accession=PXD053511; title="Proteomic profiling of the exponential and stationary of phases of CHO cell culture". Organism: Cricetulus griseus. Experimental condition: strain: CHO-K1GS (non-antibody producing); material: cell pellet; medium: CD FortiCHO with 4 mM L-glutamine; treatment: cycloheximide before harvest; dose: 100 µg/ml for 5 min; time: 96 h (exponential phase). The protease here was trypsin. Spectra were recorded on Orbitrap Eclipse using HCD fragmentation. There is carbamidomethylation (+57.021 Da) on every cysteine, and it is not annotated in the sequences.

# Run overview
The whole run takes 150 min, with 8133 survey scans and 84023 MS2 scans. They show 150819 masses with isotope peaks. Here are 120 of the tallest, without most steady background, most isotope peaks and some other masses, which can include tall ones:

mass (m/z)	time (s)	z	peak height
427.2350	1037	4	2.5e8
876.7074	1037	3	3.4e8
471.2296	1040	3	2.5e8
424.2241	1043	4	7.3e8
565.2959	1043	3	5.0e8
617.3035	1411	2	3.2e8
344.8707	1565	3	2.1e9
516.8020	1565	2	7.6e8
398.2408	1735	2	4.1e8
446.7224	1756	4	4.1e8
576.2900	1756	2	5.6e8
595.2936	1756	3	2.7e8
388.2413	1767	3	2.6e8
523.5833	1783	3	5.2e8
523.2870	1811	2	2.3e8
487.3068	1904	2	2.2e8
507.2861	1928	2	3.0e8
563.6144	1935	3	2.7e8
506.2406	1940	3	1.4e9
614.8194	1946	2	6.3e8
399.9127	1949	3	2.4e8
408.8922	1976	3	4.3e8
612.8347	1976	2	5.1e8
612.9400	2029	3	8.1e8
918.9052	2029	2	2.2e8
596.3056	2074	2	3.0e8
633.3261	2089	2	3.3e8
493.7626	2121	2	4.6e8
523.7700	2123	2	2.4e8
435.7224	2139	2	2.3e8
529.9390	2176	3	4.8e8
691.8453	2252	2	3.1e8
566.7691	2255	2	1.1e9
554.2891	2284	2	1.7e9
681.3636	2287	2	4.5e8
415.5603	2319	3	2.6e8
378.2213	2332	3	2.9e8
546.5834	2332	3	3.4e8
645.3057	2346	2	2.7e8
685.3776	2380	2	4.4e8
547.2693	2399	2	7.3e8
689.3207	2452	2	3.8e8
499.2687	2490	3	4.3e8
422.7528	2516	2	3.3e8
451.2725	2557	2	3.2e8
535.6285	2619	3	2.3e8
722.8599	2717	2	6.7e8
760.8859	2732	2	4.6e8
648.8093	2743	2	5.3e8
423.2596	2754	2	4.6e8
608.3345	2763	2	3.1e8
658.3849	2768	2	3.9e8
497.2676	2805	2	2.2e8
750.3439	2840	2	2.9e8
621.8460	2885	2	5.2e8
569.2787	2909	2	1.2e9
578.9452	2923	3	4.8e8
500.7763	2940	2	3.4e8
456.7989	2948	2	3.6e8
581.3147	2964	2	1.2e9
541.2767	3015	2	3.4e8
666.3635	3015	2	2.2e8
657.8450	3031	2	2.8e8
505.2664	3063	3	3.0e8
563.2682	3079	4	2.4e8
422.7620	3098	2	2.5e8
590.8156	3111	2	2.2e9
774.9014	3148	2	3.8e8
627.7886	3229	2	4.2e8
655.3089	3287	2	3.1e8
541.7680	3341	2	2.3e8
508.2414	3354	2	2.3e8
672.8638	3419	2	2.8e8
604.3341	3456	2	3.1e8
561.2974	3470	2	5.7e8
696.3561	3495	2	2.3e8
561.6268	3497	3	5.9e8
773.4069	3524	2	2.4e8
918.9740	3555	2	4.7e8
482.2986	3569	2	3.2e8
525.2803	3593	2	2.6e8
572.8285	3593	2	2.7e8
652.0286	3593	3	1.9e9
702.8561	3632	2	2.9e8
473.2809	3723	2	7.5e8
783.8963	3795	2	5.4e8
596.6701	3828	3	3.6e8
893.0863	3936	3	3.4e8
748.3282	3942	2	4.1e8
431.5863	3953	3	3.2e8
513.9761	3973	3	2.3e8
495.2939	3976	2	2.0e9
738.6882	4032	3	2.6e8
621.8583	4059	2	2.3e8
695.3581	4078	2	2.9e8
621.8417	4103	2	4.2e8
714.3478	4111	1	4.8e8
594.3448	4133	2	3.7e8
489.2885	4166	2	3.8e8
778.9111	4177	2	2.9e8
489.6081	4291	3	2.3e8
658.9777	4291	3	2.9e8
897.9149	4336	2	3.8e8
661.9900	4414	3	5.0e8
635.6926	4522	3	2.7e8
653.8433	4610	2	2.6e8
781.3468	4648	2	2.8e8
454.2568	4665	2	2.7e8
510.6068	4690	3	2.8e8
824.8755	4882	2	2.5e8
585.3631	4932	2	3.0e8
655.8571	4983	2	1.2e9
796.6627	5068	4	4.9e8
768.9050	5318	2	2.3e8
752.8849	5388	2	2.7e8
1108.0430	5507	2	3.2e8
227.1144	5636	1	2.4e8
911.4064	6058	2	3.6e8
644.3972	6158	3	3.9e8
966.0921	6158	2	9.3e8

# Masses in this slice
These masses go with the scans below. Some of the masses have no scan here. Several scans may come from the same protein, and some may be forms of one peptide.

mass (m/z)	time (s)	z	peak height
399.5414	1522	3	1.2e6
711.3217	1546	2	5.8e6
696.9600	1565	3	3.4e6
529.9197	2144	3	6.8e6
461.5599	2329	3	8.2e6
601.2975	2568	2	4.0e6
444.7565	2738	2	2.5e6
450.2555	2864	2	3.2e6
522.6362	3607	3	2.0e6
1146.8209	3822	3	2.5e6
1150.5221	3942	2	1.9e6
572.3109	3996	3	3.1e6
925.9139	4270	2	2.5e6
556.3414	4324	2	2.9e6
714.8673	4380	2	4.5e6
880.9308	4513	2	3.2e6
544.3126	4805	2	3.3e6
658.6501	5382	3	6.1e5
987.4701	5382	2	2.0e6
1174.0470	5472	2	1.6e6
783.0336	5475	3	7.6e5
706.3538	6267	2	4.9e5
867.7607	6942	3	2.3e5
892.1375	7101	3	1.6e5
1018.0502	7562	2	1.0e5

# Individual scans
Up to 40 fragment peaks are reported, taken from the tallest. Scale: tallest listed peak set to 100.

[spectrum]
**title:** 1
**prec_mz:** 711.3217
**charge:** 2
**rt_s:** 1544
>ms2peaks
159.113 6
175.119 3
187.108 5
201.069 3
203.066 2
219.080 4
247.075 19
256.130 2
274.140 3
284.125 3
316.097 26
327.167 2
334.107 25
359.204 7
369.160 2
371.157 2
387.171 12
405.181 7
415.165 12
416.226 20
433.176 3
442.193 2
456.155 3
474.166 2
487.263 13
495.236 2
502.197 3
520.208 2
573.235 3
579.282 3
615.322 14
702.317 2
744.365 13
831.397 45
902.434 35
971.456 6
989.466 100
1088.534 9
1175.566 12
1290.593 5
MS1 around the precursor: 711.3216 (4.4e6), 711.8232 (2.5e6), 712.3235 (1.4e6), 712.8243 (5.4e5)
Matched peaks:
175.119,y1
359.204,y3
416.226,y4
487.263,y5
615.322,y6
744.365,y7
831.397,y8
902.434,y9
989.466,y10
495.236,y10++
1088.534,y11
1175.566,y12
1290.593,y13
247.075,b2
334.107,b3
433.176,b4
520.208,b5
971.456,y10-H2O
579.282,y12-H2O++
316.097,b3-H2O
415.165,b4-H2O
502.197,b5-H2O
573.235,b6-H2O
219.080,a2
405.181,a4
702.317,p-H2O++
159.113,int SV-CO
187.108,int SV
203.066,int DS
256.130,int SVS-H2O
274.140,int SVS
ID: MDSVSASEQAGPSR
Probability correct: 99%

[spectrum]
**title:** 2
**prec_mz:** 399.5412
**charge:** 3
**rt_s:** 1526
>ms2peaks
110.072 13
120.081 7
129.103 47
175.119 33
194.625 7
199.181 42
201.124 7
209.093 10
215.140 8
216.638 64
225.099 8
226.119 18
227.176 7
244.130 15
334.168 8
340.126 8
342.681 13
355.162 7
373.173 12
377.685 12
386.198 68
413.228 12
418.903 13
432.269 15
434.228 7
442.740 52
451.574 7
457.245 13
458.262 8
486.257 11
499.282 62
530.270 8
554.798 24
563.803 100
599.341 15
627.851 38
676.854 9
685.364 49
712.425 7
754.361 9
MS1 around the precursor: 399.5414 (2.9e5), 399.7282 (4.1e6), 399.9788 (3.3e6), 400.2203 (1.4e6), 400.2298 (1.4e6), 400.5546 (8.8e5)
Matched peaks: none made
ID: unknown

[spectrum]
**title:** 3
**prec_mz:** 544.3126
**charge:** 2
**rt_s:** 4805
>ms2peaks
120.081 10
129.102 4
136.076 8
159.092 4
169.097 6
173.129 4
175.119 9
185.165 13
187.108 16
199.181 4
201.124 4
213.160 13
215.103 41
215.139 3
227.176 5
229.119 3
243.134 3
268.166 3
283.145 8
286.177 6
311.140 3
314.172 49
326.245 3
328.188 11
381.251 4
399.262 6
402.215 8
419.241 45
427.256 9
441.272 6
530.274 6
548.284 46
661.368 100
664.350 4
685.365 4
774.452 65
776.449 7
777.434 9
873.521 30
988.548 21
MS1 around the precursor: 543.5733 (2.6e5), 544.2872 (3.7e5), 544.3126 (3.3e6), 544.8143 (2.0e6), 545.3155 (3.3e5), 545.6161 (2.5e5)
Matched peaks:
175.119,y1
419.241,y3
548.284,y4
661.368,y5
774.452,y6
873.521,y7
988.548,y8
215.103,b2
314.172,b3
427.256,b4
402.215,y3-NH3
530.274,y4-H2O
187.108,a2
286.177,a3
399.262,a4
185.165,int VL-CO
199.181,int LL-CO
213.160,int VL
215.139,int LE-CO
227.176,int LL
243.134,int LE
326.245,int VLL
328.188,int DVL
441.272,int DVLL
120.081,imm F
ID: VDVLLEPFR
Probability correct: 99%

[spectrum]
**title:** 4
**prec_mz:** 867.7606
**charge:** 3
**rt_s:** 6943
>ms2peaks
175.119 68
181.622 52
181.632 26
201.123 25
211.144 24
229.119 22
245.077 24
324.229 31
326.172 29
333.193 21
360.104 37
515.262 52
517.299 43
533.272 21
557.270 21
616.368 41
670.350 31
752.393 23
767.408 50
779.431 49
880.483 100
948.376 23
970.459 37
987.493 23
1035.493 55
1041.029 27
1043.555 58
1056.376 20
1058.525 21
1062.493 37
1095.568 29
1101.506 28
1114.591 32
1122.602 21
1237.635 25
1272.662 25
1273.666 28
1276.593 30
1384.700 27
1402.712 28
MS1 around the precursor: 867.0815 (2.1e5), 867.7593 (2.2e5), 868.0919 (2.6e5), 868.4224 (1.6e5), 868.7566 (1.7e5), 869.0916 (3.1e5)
Matched peaks:
333.193,y2
767.408,y6
880.483,y7
1043.555,y8
1114.591,y9
1272.662,y11
557.270,b6
670.350,b7
970.459,b10
1101.506,b11
1273.666,y11 iso1
ID: SGQGQVIDANMVEGTAYLSSFLWK
Probability correct: 90%
Apparently also in the isolation window: GNFTLPEVAECFDEITYVELQK [z=3] - y4 517.299, b5 533.272, y5 616.368, y6 779.431, y9 1122.602, y10 1237.635, y11 1384.700

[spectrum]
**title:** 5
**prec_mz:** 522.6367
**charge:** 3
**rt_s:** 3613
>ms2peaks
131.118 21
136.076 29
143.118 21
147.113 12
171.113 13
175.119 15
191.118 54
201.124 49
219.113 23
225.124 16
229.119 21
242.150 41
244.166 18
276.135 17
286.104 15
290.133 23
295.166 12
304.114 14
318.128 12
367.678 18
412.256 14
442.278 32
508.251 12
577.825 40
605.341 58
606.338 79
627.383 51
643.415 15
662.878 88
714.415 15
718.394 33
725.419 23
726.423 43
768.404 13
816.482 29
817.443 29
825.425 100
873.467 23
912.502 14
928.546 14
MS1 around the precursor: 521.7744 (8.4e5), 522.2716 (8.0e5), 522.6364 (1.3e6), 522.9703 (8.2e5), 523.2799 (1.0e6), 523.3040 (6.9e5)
Matched peaks:
147.113,y1
244.166,y2
714.415,y6
928.546,y8
577.825,y10++
606.338,y11++
662.878,y12++
242.150,b2
412.256,b4
718.394,y13-NH3++
225.124,b2-NH3
ID: LQLGPETLLKDNPK
Probability correct: 99%

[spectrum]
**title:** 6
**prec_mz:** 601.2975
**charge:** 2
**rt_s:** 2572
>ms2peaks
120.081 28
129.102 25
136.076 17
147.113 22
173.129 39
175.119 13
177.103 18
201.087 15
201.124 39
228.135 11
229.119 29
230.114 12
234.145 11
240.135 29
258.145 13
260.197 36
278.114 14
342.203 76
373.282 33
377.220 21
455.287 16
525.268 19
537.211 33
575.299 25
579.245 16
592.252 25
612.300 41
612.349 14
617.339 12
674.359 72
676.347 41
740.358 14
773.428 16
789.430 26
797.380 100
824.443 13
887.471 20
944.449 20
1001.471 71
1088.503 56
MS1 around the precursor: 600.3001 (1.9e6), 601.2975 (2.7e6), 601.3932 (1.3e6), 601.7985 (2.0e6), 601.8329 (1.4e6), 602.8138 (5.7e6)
Matched peaks:
147.113,y1
234.145,y2
525.268,y5
612.300,y6
740.358,y7
797.380,y8
944.449,y9
1001.471,y10
1088.503,y11
201.124,b2
258.145,b3
129.102,y1-H2O
240.135,b3-H2O
173.129,a2
120.081,imm F
ID: LSGFGQSGSFSK
Probability correct: 99%
Apparently also in the isolation window: EALNVGSVAAGGR [z=2] - y1 175.119, b2 201.087, y7 617.339, y8 674.359, y9 773.428, y10 887.471

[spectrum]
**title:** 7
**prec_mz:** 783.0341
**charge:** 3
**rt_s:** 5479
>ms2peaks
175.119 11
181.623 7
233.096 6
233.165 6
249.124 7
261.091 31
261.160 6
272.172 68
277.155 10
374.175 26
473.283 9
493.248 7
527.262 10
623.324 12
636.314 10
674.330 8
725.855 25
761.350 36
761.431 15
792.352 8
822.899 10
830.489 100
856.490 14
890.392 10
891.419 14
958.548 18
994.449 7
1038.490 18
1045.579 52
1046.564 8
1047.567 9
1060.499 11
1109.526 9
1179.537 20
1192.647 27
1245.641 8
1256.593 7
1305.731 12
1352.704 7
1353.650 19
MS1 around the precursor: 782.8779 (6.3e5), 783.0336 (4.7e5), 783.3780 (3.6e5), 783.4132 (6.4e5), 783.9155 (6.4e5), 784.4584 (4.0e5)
Matched peaks:
761.350,y6
890.392,y7
1060.499,y9
277.155,b2
ID: LYVTYFGGDEAAGLEPDLECK
Probability correct: 60%
Apparently also in the isolation window: GGPPFAFVEFEDPR [z=2] - y1 175.119, y2 272.172, b6 527.262, b7 674.330, y6 792.352, y7 891.419, y8 1038.490, y9 1109.526, y10 1256.593, y11 1353.650

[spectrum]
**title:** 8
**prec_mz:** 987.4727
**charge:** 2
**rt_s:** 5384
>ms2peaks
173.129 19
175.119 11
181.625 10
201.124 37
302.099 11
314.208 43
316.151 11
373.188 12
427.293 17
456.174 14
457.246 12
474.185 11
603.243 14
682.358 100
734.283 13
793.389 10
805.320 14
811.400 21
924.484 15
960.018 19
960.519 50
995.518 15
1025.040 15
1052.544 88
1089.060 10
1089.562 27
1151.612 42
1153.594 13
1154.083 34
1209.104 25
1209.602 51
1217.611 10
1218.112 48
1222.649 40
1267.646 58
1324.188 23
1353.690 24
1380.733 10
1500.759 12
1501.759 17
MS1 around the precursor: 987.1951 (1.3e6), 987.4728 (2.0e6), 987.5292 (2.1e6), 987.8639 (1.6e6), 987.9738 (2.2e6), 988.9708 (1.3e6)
Matched peaks:
457.246,y3
682.358,y5
811.400,y6
924.484,y7
995.518,y8
1052.544,y9
1151.612,y10
1222.649,y11
1353.690,y12
1500.759,y13
474.185,b5
793.389,y6-H2O
456.174,b5-H2O
603.243,b6-H2O
734.283,b7-H2O
805.320,b8-H2O
302.099,int DGE
373.188,int PQF
1501.759,y13 iso1
ID: TADGEFMAVGAIEPQFYK
Probability correct: 99%

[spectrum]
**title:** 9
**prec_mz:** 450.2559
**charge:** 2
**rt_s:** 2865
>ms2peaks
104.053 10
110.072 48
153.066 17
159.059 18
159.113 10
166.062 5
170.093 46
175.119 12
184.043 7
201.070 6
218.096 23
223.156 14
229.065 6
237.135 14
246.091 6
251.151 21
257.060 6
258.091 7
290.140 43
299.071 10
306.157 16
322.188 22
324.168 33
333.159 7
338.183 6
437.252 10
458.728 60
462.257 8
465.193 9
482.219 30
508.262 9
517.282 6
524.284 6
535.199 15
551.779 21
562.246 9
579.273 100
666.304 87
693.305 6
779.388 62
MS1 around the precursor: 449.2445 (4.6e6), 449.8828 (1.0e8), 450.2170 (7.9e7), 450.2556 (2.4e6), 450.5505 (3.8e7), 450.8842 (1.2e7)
Matched peaks:
517.282,y4
ID: TPAIPCLK
Probability correct: 60%
Apparently also in the isolation window: NMSVHLSPCFR [z=3] - y1 175.119, b2 246.091, y2 322.188, y3 482.219, y4 579.273, y5 666.304, y6 779.388

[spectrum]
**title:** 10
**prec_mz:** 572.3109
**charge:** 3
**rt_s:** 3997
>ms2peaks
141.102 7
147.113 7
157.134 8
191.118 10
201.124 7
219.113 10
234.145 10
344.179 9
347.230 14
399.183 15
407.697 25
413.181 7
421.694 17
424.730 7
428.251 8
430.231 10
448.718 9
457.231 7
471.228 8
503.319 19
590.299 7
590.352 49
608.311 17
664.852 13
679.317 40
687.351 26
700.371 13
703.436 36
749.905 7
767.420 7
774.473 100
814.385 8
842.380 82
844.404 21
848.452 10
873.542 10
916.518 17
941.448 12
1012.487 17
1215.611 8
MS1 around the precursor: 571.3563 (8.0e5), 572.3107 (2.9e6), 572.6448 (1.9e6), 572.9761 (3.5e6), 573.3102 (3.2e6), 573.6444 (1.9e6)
Matched peaks:
147.113,y1
234.145,y2
347.230,y3
503.319,y5
590.352,y6
703.436,y7
774.473,y8
873.542,y9
679.317,b7
842.380,b8
421.694,b8++
941.448,b9
471.228,b9++
1012.487,b10
749.905,y14-NH3++
413.181,b8-NH3++
814.385,a8
201.124,int LS
ID: AAGHDINYVALSGVLSK
Probability correct: 99%

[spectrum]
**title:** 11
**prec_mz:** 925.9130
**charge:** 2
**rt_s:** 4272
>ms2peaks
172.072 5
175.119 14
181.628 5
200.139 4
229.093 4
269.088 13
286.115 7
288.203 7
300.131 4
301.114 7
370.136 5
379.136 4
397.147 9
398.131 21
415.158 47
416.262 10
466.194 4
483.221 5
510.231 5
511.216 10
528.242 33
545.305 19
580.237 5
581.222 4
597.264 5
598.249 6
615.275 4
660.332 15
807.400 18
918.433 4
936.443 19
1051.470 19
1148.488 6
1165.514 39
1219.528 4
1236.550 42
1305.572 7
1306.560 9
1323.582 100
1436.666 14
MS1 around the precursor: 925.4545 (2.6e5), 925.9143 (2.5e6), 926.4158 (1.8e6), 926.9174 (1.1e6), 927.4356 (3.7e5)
Matched peaks:
175.119,y1
288.203,y2
416.262,y3
545.305,y4
660.332,y5
807.400,y6
936.443,y7
1051.470,y8
1165.514,y9
1236.550,y10
1323.582,y11
1436.666,y12
301.114,b3
415.158,b4
528.242,b5
615.275,b6
918.433,y7-H2O
1148.488,y9-NH3
1219.528,y10-NH3
1305.572,y11-H2O
1306.560,y11-NH3
397.147,b4-H2O
398.131,b4-NH3
510.231,b5-H2O
511.216,b5-NH3
597.264,b6-H2O
598.249,b6-NH3
172.072,int GN
229.093,int NN
286.115,int GNN
ID: [Acetyl]-SGNNLSANDEFDEQLR
Probability correct: 99%

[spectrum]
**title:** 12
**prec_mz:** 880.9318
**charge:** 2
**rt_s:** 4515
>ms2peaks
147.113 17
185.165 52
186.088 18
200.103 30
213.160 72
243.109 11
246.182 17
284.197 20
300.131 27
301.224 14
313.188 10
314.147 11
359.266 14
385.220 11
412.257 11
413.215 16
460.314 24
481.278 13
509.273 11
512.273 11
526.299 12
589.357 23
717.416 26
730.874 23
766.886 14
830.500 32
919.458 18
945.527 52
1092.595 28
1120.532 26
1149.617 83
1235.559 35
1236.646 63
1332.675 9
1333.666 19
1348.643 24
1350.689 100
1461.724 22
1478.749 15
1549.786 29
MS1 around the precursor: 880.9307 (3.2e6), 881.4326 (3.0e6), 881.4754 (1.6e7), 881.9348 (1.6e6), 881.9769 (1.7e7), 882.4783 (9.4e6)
Matched peaks:
147.113,y1
512.273,y4
919.458,y7
1120.532,y10
1235.559,y11
1348.643,y12
1461.724,y13
186.088,b2
300.131,b3
413.215,b4
526.299,b5
509.273,b5-NH3
385.220,a4
ID: GQNLLDGGSPFYTTYK
Probability correct: 99%

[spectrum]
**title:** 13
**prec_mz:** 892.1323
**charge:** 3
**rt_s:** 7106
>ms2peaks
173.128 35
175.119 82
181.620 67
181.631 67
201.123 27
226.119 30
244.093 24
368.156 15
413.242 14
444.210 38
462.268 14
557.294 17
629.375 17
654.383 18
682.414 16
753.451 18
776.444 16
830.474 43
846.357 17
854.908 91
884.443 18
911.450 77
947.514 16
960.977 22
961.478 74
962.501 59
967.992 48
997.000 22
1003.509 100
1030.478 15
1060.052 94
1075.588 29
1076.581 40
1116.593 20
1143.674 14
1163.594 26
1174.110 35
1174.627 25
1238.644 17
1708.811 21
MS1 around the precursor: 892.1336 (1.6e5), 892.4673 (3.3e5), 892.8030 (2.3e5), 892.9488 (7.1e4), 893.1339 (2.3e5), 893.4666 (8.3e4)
Matched peaks: none made
ID: unidentified

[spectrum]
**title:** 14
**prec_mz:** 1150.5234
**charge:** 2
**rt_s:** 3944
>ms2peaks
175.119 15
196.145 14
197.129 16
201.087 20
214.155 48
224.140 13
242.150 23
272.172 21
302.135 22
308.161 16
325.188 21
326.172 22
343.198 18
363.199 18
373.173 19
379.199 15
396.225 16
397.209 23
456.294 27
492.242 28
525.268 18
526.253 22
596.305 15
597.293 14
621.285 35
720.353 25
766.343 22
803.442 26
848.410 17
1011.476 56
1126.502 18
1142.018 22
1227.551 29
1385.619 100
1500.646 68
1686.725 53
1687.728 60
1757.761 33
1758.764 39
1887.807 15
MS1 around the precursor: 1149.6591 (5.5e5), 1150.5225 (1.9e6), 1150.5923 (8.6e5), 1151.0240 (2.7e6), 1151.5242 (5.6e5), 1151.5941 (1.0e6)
Matched peaks:
175.119,y1
363.199,y3
492.242,y4
621.285,y5
720.353,y6
848.410,y7
1011.476,y8
1126.502,y9
1227.551,y10
1385.619,y12
1500.646,y13
1686.725,y14
1757.761,y15
242.150,b2
343.198,b3
224.140,b2-H2O
325.188,b3-H2O
326.172,b3-NH3
396.225,b4-H2O
397.209,b4-NH3
525.268,b5-H2O
526.253,b5-NH3
596.305,b6-H2O
597.293,b6-NH3
214.155,a2
1142.018,p-NH3++
201.087,int AE
302.135,int TAE
373.173,int TAEA
1687.728,y14 iso1
1758.764,y15 iso1
ID: QITAEAWDGTTDYQVEETSR
Probability correct: 99%

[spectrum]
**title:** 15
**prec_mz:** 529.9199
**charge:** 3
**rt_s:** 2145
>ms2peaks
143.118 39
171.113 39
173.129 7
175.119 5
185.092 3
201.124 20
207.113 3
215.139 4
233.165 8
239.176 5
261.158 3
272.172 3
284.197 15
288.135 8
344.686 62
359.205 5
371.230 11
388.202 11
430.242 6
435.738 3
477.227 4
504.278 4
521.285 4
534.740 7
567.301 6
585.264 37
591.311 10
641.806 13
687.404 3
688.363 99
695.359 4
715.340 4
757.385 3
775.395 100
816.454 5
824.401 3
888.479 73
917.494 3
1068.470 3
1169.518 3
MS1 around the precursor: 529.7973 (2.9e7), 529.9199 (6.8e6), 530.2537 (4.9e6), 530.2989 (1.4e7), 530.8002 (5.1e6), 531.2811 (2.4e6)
Matched peaks:
175.119,y1
272.172,y2
359.205,y3
430.242,y4
567.301,y5
695.359,y6
824.401,y7
477.227,y8++
1068.470,y9
534.740,y9++
1169.518,y10
585.264,y10++
641.806,y11++
715.340,y12++
207.113,y4-NH3++
288.135,b3-H2O
ID: ASFITDEEQHASPR
Probability correct: 99%

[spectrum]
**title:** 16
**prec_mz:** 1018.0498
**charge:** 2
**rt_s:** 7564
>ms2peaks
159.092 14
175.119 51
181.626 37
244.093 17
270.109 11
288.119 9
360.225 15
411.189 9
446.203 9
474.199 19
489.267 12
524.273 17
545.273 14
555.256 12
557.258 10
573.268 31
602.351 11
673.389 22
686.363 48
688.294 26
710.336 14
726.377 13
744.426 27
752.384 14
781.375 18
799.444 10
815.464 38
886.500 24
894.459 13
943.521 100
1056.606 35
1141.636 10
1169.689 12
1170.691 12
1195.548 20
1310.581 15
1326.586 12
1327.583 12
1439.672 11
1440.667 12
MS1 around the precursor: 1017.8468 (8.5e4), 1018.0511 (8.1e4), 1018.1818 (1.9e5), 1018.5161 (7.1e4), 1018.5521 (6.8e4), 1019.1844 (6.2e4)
Matched peaks: none made
ID: unassigned

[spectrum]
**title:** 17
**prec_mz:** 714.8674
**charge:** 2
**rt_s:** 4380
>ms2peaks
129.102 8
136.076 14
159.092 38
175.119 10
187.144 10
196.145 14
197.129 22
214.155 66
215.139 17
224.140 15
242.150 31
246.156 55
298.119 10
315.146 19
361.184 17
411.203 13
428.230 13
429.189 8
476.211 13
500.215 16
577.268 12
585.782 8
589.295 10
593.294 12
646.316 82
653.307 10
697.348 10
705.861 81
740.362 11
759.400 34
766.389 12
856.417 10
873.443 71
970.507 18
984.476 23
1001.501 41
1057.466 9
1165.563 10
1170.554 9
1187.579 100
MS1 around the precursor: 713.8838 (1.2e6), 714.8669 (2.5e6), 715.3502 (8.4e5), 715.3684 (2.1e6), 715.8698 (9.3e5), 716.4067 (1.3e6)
Matched peaks:
175.119,y1
246.156,y2
361.184,y3
476.211,y4
589.295,y5
646.316,y6
759.400,y7
873.443,y8
1001.501,y9
1187.579,y10
242.150,b2
428.230,b3
315.146,y6-NH3++
856.417,y8-NH3
984.476,y9-NH3
1170.554,y10-NH3
585.782,y10-NH3++
224.140,b2-H2O
411.203,b3-NH3
653.307,b5-NH3
766.389,b6-NH3
1165.563,b10-H2O
214.155,a2
705.861,p-H2O++
429.189,int WQN
159.092,imm W
ID: QIWQNLGLDDAR
Probability correct: 99%

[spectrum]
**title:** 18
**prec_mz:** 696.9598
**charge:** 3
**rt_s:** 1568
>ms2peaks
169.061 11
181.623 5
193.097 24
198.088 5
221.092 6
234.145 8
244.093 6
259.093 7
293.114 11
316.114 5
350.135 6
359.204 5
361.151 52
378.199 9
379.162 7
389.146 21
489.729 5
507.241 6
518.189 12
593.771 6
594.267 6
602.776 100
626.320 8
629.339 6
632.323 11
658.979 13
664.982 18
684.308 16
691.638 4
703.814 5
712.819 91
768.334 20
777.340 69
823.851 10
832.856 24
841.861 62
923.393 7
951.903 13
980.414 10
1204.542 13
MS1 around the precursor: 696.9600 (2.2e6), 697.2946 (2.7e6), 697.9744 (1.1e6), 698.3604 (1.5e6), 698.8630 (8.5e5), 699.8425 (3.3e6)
Matched peaks:
234.145,y2
378.199,y4
507.241,y5
489.729,y9++
1204.542,y11
602.776,y11++
684.308,y12++
712.819,y13++
777.340,y14++
841.861,y15++
923.393,y16++
951.903,y17++
980.414,y18++
244.093,b3
593.771,y11-H2O++
594.267,y11-NH3++
703.814,y13-H2O++
768.334,y14-H2O++
832.856,y15-H2O++
169.061,b2-H2O
389.146,b4-H2O
518.189,b5-H2O
193.097,int GY-CO
221.092,int GY
259.093,int EE
293.114,int YE
316.114,int EEG
350.135,int GYE
ID: EGGYEEGYPEREGEEGSSK
Probability correct: 99%

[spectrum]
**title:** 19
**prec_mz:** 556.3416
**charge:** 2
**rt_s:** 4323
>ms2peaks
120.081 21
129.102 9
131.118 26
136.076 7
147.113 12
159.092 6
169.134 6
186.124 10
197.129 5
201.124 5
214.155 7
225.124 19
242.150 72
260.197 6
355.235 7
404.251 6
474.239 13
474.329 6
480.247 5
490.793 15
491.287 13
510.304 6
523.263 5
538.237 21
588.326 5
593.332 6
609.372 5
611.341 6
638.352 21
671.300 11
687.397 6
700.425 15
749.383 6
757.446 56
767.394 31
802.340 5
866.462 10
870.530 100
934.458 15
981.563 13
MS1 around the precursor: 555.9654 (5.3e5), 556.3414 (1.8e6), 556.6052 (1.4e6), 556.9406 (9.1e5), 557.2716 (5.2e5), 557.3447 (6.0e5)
Relative to scan 5, this peptide measures about 454.22 Da lighter. Shared peaks include that scan's b2 and y1. Moved by the same mass: scan 5's y6 to 260.197 (y2 here), y8 to 474.329 (y4 here).
Matched peaks:
147.113,y1
260.197,y2
474.329,y4
700.425,y6
757.446,y7
870.530,y8
242.150,b2
355.235,b3
638.352,b6
129.102,y1-H2O
981.563,y9-NH3
490.793,y9-H2O++
491.287,y9-NH3++
225.124,b2-NH3
214.155,a2
ID: LQLGPETLLK
Probability correct: 99%

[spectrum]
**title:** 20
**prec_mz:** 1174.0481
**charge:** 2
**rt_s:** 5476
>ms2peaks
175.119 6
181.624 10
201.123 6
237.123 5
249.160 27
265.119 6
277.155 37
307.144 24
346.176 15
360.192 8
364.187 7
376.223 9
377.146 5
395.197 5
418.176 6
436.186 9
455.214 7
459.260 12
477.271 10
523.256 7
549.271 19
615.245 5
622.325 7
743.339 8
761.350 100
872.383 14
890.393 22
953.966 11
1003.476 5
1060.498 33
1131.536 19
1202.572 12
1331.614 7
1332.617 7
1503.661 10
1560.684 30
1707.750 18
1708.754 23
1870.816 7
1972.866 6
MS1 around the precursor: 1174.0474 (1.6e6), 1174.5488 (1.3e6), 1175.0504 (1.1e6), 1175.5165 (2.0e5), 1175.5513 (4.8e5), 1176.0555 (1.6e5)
Matched peaks:
307.144,y2
436.186,y3
549.271,y4
761.350,y6
890.393,y7
1003.476,y8
1060.498,y9
1131.536,y10
1202.572,y11
1331.614,y12
1503.661,y14
1560.684,y15
1707.750,y16
1870.816,y17
277.155,b2
376.223,b3
477.271,b4
418.176,y3-H2O
743.339,y6-H2O
872.383,y7-H2O
459.260,b4-H2O
622.325,b5-H2O
249.160,a2
201.123,int VT
237.123,int TY-CO
265.119,int TY
346.176,int YVT-H2O
364.187,int YVT
377.146,int FGGD
455.214,int LEPD
615.245,int PDLEC
1332.617,y12 iso1
1708.754,y16 iso1
ID: LYVTYFGGDEAAGLEPDLECK
Probability correct: 99%

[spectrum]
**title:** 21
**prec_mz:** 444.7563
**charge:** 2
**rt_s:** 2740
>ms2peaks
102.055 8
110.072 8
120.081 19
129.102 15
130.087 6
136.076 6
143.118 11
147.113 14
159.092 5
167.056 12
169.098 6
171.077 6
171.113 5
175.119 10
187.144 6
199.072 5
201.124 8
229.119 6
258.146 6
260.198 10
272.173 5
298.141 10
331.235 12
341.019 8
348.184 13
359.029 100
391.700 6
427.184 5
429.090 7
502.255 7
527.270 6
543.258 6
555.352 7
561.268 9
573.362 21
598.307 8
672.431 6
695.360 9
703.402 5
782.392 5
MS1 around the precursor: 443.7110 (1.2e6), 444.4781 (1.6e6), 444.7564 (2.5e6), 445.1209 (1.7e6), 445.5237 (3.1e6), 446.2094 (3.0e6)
Matched peaks:
147.113,y1
260.198,y2
331.235,y3
573.362,y5
672.431,y6
129.102,y1-H2O
130.087,y1-NH3
555.352,y5-H2O
199.072,b2-H2O
298.141,b3-H2O
427.184,b4-H2O
102.055,a1
ID: ESVELALK
Probability correct: 99%

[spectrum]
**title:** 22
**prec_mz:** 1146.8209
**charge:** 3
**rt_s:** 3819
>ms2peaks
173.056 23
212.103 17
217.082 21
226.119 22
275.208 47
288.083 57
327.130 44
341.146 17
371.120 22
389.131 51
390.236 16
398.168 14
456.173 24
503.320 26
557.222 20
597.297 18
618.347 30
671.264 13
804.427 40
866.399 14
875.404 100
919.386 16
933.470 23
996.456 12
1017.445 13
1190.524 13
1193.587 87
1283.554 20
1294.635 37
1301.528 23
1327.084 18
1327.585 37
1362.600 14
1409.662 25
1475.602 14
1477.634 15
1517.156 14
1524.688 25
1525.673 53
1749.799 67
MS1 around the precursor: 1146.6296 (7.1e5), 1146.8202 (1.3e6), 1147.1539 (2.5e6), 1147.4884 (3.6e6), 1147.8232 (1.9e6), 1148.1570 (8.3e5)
Matched peaks:
275.208,y2
390.236,y3
503.320,y4
618.347,y5
804.427,y6
933.470,y7
1193.587,y9
597.297,y9++
1294.635,y10
1409.662,y11
1524.688,y12
1749.799,y14
875.404,y14++
996.456,y17++
1327.084,y24++
1362.600,y25++
1525.673,y28++
173.056,b2
288.083,b3
389.131,b4
866.399,y14-H2O++
1517.156,y28-NH3++
371.120,b4-H2O
212.103,int PN
217.082,int DT
226.119,int QP
327.130,int PND
341.146,int PQD
398.168,int PNDA
456.173,int PQDD
557.222,int PQDDT
1327.585,y24++ iso1
ID: DGDTPNDASGETESAGGQPQDDTPYEWDLDKK
Probability correct: 99%

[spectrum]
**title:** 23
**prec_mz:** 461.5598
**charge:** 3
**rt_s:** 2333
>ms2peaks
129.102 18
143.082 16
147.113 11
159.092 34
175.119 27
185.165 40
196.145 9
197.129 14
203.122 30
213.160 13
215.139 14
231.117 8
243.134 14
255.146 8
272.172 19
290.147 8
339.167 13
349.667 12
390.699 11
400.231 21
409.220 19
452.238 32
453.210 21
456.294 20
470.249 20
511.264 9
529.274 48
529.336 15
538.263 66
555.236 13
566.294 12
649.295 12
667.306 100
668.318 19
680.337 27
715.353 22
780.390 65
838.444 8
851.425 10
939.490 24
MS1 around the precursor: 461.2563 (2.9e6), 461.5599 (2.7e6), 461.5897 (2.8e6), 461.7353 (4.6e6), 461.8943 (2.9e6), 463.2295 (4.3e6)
Matched peaks:
175.119,y1
272.172,y2
400.231,y3
529.274,y4
715.353,y5
555.236,b5
668.318,b6
255.146,y2-NH3
511.264,y4-H2O
349.667,y5-NH3++
159.092,imm W
ID: TQHMGLWEQPR
Probability correct: 99%
Apparently also in the isolation window: AALEEFSR [z=2] - b2 143.082, y3 409.220, y4 538.263, y5 667.306, y6 780.390, y7 851.425

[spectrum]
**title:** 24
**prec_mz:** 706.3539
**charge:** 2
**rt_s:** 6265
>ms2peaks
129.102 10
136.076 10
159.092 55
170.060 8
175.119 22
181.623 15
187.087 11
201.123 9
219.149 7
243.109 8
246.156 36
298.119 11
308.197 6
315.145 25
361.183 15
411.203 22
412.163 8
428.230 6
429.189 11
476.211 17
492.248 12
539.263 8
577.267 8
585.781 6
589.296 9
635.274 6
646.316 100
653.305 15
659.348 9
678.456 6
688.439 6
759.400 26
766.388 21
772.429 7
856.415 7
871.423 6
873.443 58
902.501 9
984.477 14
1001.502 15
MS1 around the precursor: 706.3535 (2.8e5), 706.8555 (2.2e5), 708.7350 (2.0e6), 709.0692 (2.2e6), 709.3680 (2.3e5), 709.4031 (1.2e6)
Compared with scan 17, this peptide measures about 17.03 Da lighter. The peaks in common include scan 17's y2, y3, y4, y5, y6, y7, y8 and y9. Moved by the same mass: that scan's b3 to 411.203.
Matched peaks:
175.119,y1
246.156,y2
361.183,y3
476.211,y4
589.296,y5
646.316,y6
759.400,y7
873.443,y8
1001.502,y9
411.203,b3
539.263,b4
653.305,b5
766.388,b6
315.145,y6-NH3++
856.415,y8-NH3
984.477,y9-NH3
492.248,y9-H2O++
585.781,y10-NH3++
243.109,int QN
428.230,int IWQ
429.189,int WQN
159.092,imm W
ID: [Gln->pyro-Glu]-QIWQNLGLDDAR
Probability correct: 99%

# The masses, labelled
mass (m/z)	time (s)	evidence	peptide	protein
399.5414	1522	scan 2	unlabelled	-
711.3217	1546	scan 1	MDSVSASEQAGPSR	Htatsf1
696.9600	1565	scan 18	EGGYEEGYPEREGEEGSSK	Htatsf1
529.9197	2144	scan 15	ASFITDEEQHASPR	Alpha-methylacyl-CoA racemase (A0A3L7I507)
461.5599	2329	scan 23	TQHMGLWEQPR	Alpha-methylacyl-CoA racemase (A0A3L7I507)
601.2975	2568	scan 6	LSGFGQSGSFSK	Alpha-methylacyl-CoA racemase (A0A3L7I507)
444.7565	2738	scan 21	ESVELALK	Htatsf1
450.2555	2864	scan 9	TPAIPCLK (uncertain)	Alpha-methylacyl-CoA racemase (A0A3L7I507), if the peptide is right
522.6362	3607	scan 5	LQLGPETLLKDNPK	Alpha-methylacyl-CoA racemase (A0A3L7I507)
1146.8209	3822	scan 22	DGDTPNDASGETESAGGQPQDDTPYEWDLDKK	Htatsf1
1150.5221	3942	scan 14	QITAEAWDGTTDYQVEETSR	Htatsf1
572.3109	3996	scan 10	AAGHDINYVALSGVLSK	Alpha-methylacyl-CoA racemase (A0A3L7I507)
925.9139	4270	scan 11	[Acetyl]-SGNNLSANDEFDEQLR	Htatsf1
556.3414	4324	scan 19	LQLGPETLLK	Alpha-methylacyl-CoA racemase (A0A3L7I507)
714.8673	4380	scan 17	QIWQNLGLDDAR	Aars1
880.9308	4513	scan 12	GQNLLDGGSPFYTTYK	Alpha-methylacyl-CoA racemase (A0A3L7I507)
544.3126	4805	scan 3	VDVLLEPFR	Alpha-methylacyl-CoA racemase (A0A3L7I507)
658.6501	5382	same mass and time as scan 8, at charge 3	TADGEFMAVGAIEPQFYK	Alpha-methylacyl-CoA racemase (A0A3L7I507)
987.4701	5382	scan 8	TADGEFMAVGAIEPQFYK	Alpha-methylacyl-CoA racemase (A0A3L7I507)
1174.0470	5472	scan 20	LYVTYFGGDEAAGLEPDLECK	Aars1
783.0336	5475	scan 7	LYVTYFGGDEAAGLEPDLECK (uncertain)	Aars1, if the peptide is right
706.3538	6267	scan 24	[Gln->pyro-Glu]-QIWQNLGLDDAR	Aars1
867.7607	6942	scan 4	SGQGQVIDANMVEGTAYLSSFLWK	Alpha-methylacyl-CoA racemase (A0A3L7I507)
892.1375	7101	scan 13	unlabelled	-
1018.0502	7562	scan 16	unlabelled	-

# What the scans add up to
- Scans 1, 11, 14, 18, 21 and 22: 6 peptides of 17S U2 SnRNP complex component HTATSF1 (Htatsf1, A0A9J7K1F7). These scans cover residues 2-17, 27-58, 193-200, 342-361, 386-399 and 452-470 of its 788 residues.
- Scans 3, 4, 5, 6, 8, 10, 12, 15, 19 and 23: 10 peptides of Alpha-methylacyl-CoA racemase (LOC100758278, A0A3L7I507). These scans cover residues 73-81, 88-101, 107-135, 174-242 and 313-326 of its 382 residues. Scan 9 may belong here too.
- Scans 17, 20 and 24: 2 peptides of Alanine--tRNA ligase (Aars1, G3IG23). These scans cover residues 133-165 of its 968 residues. Scan 7 may belong here too.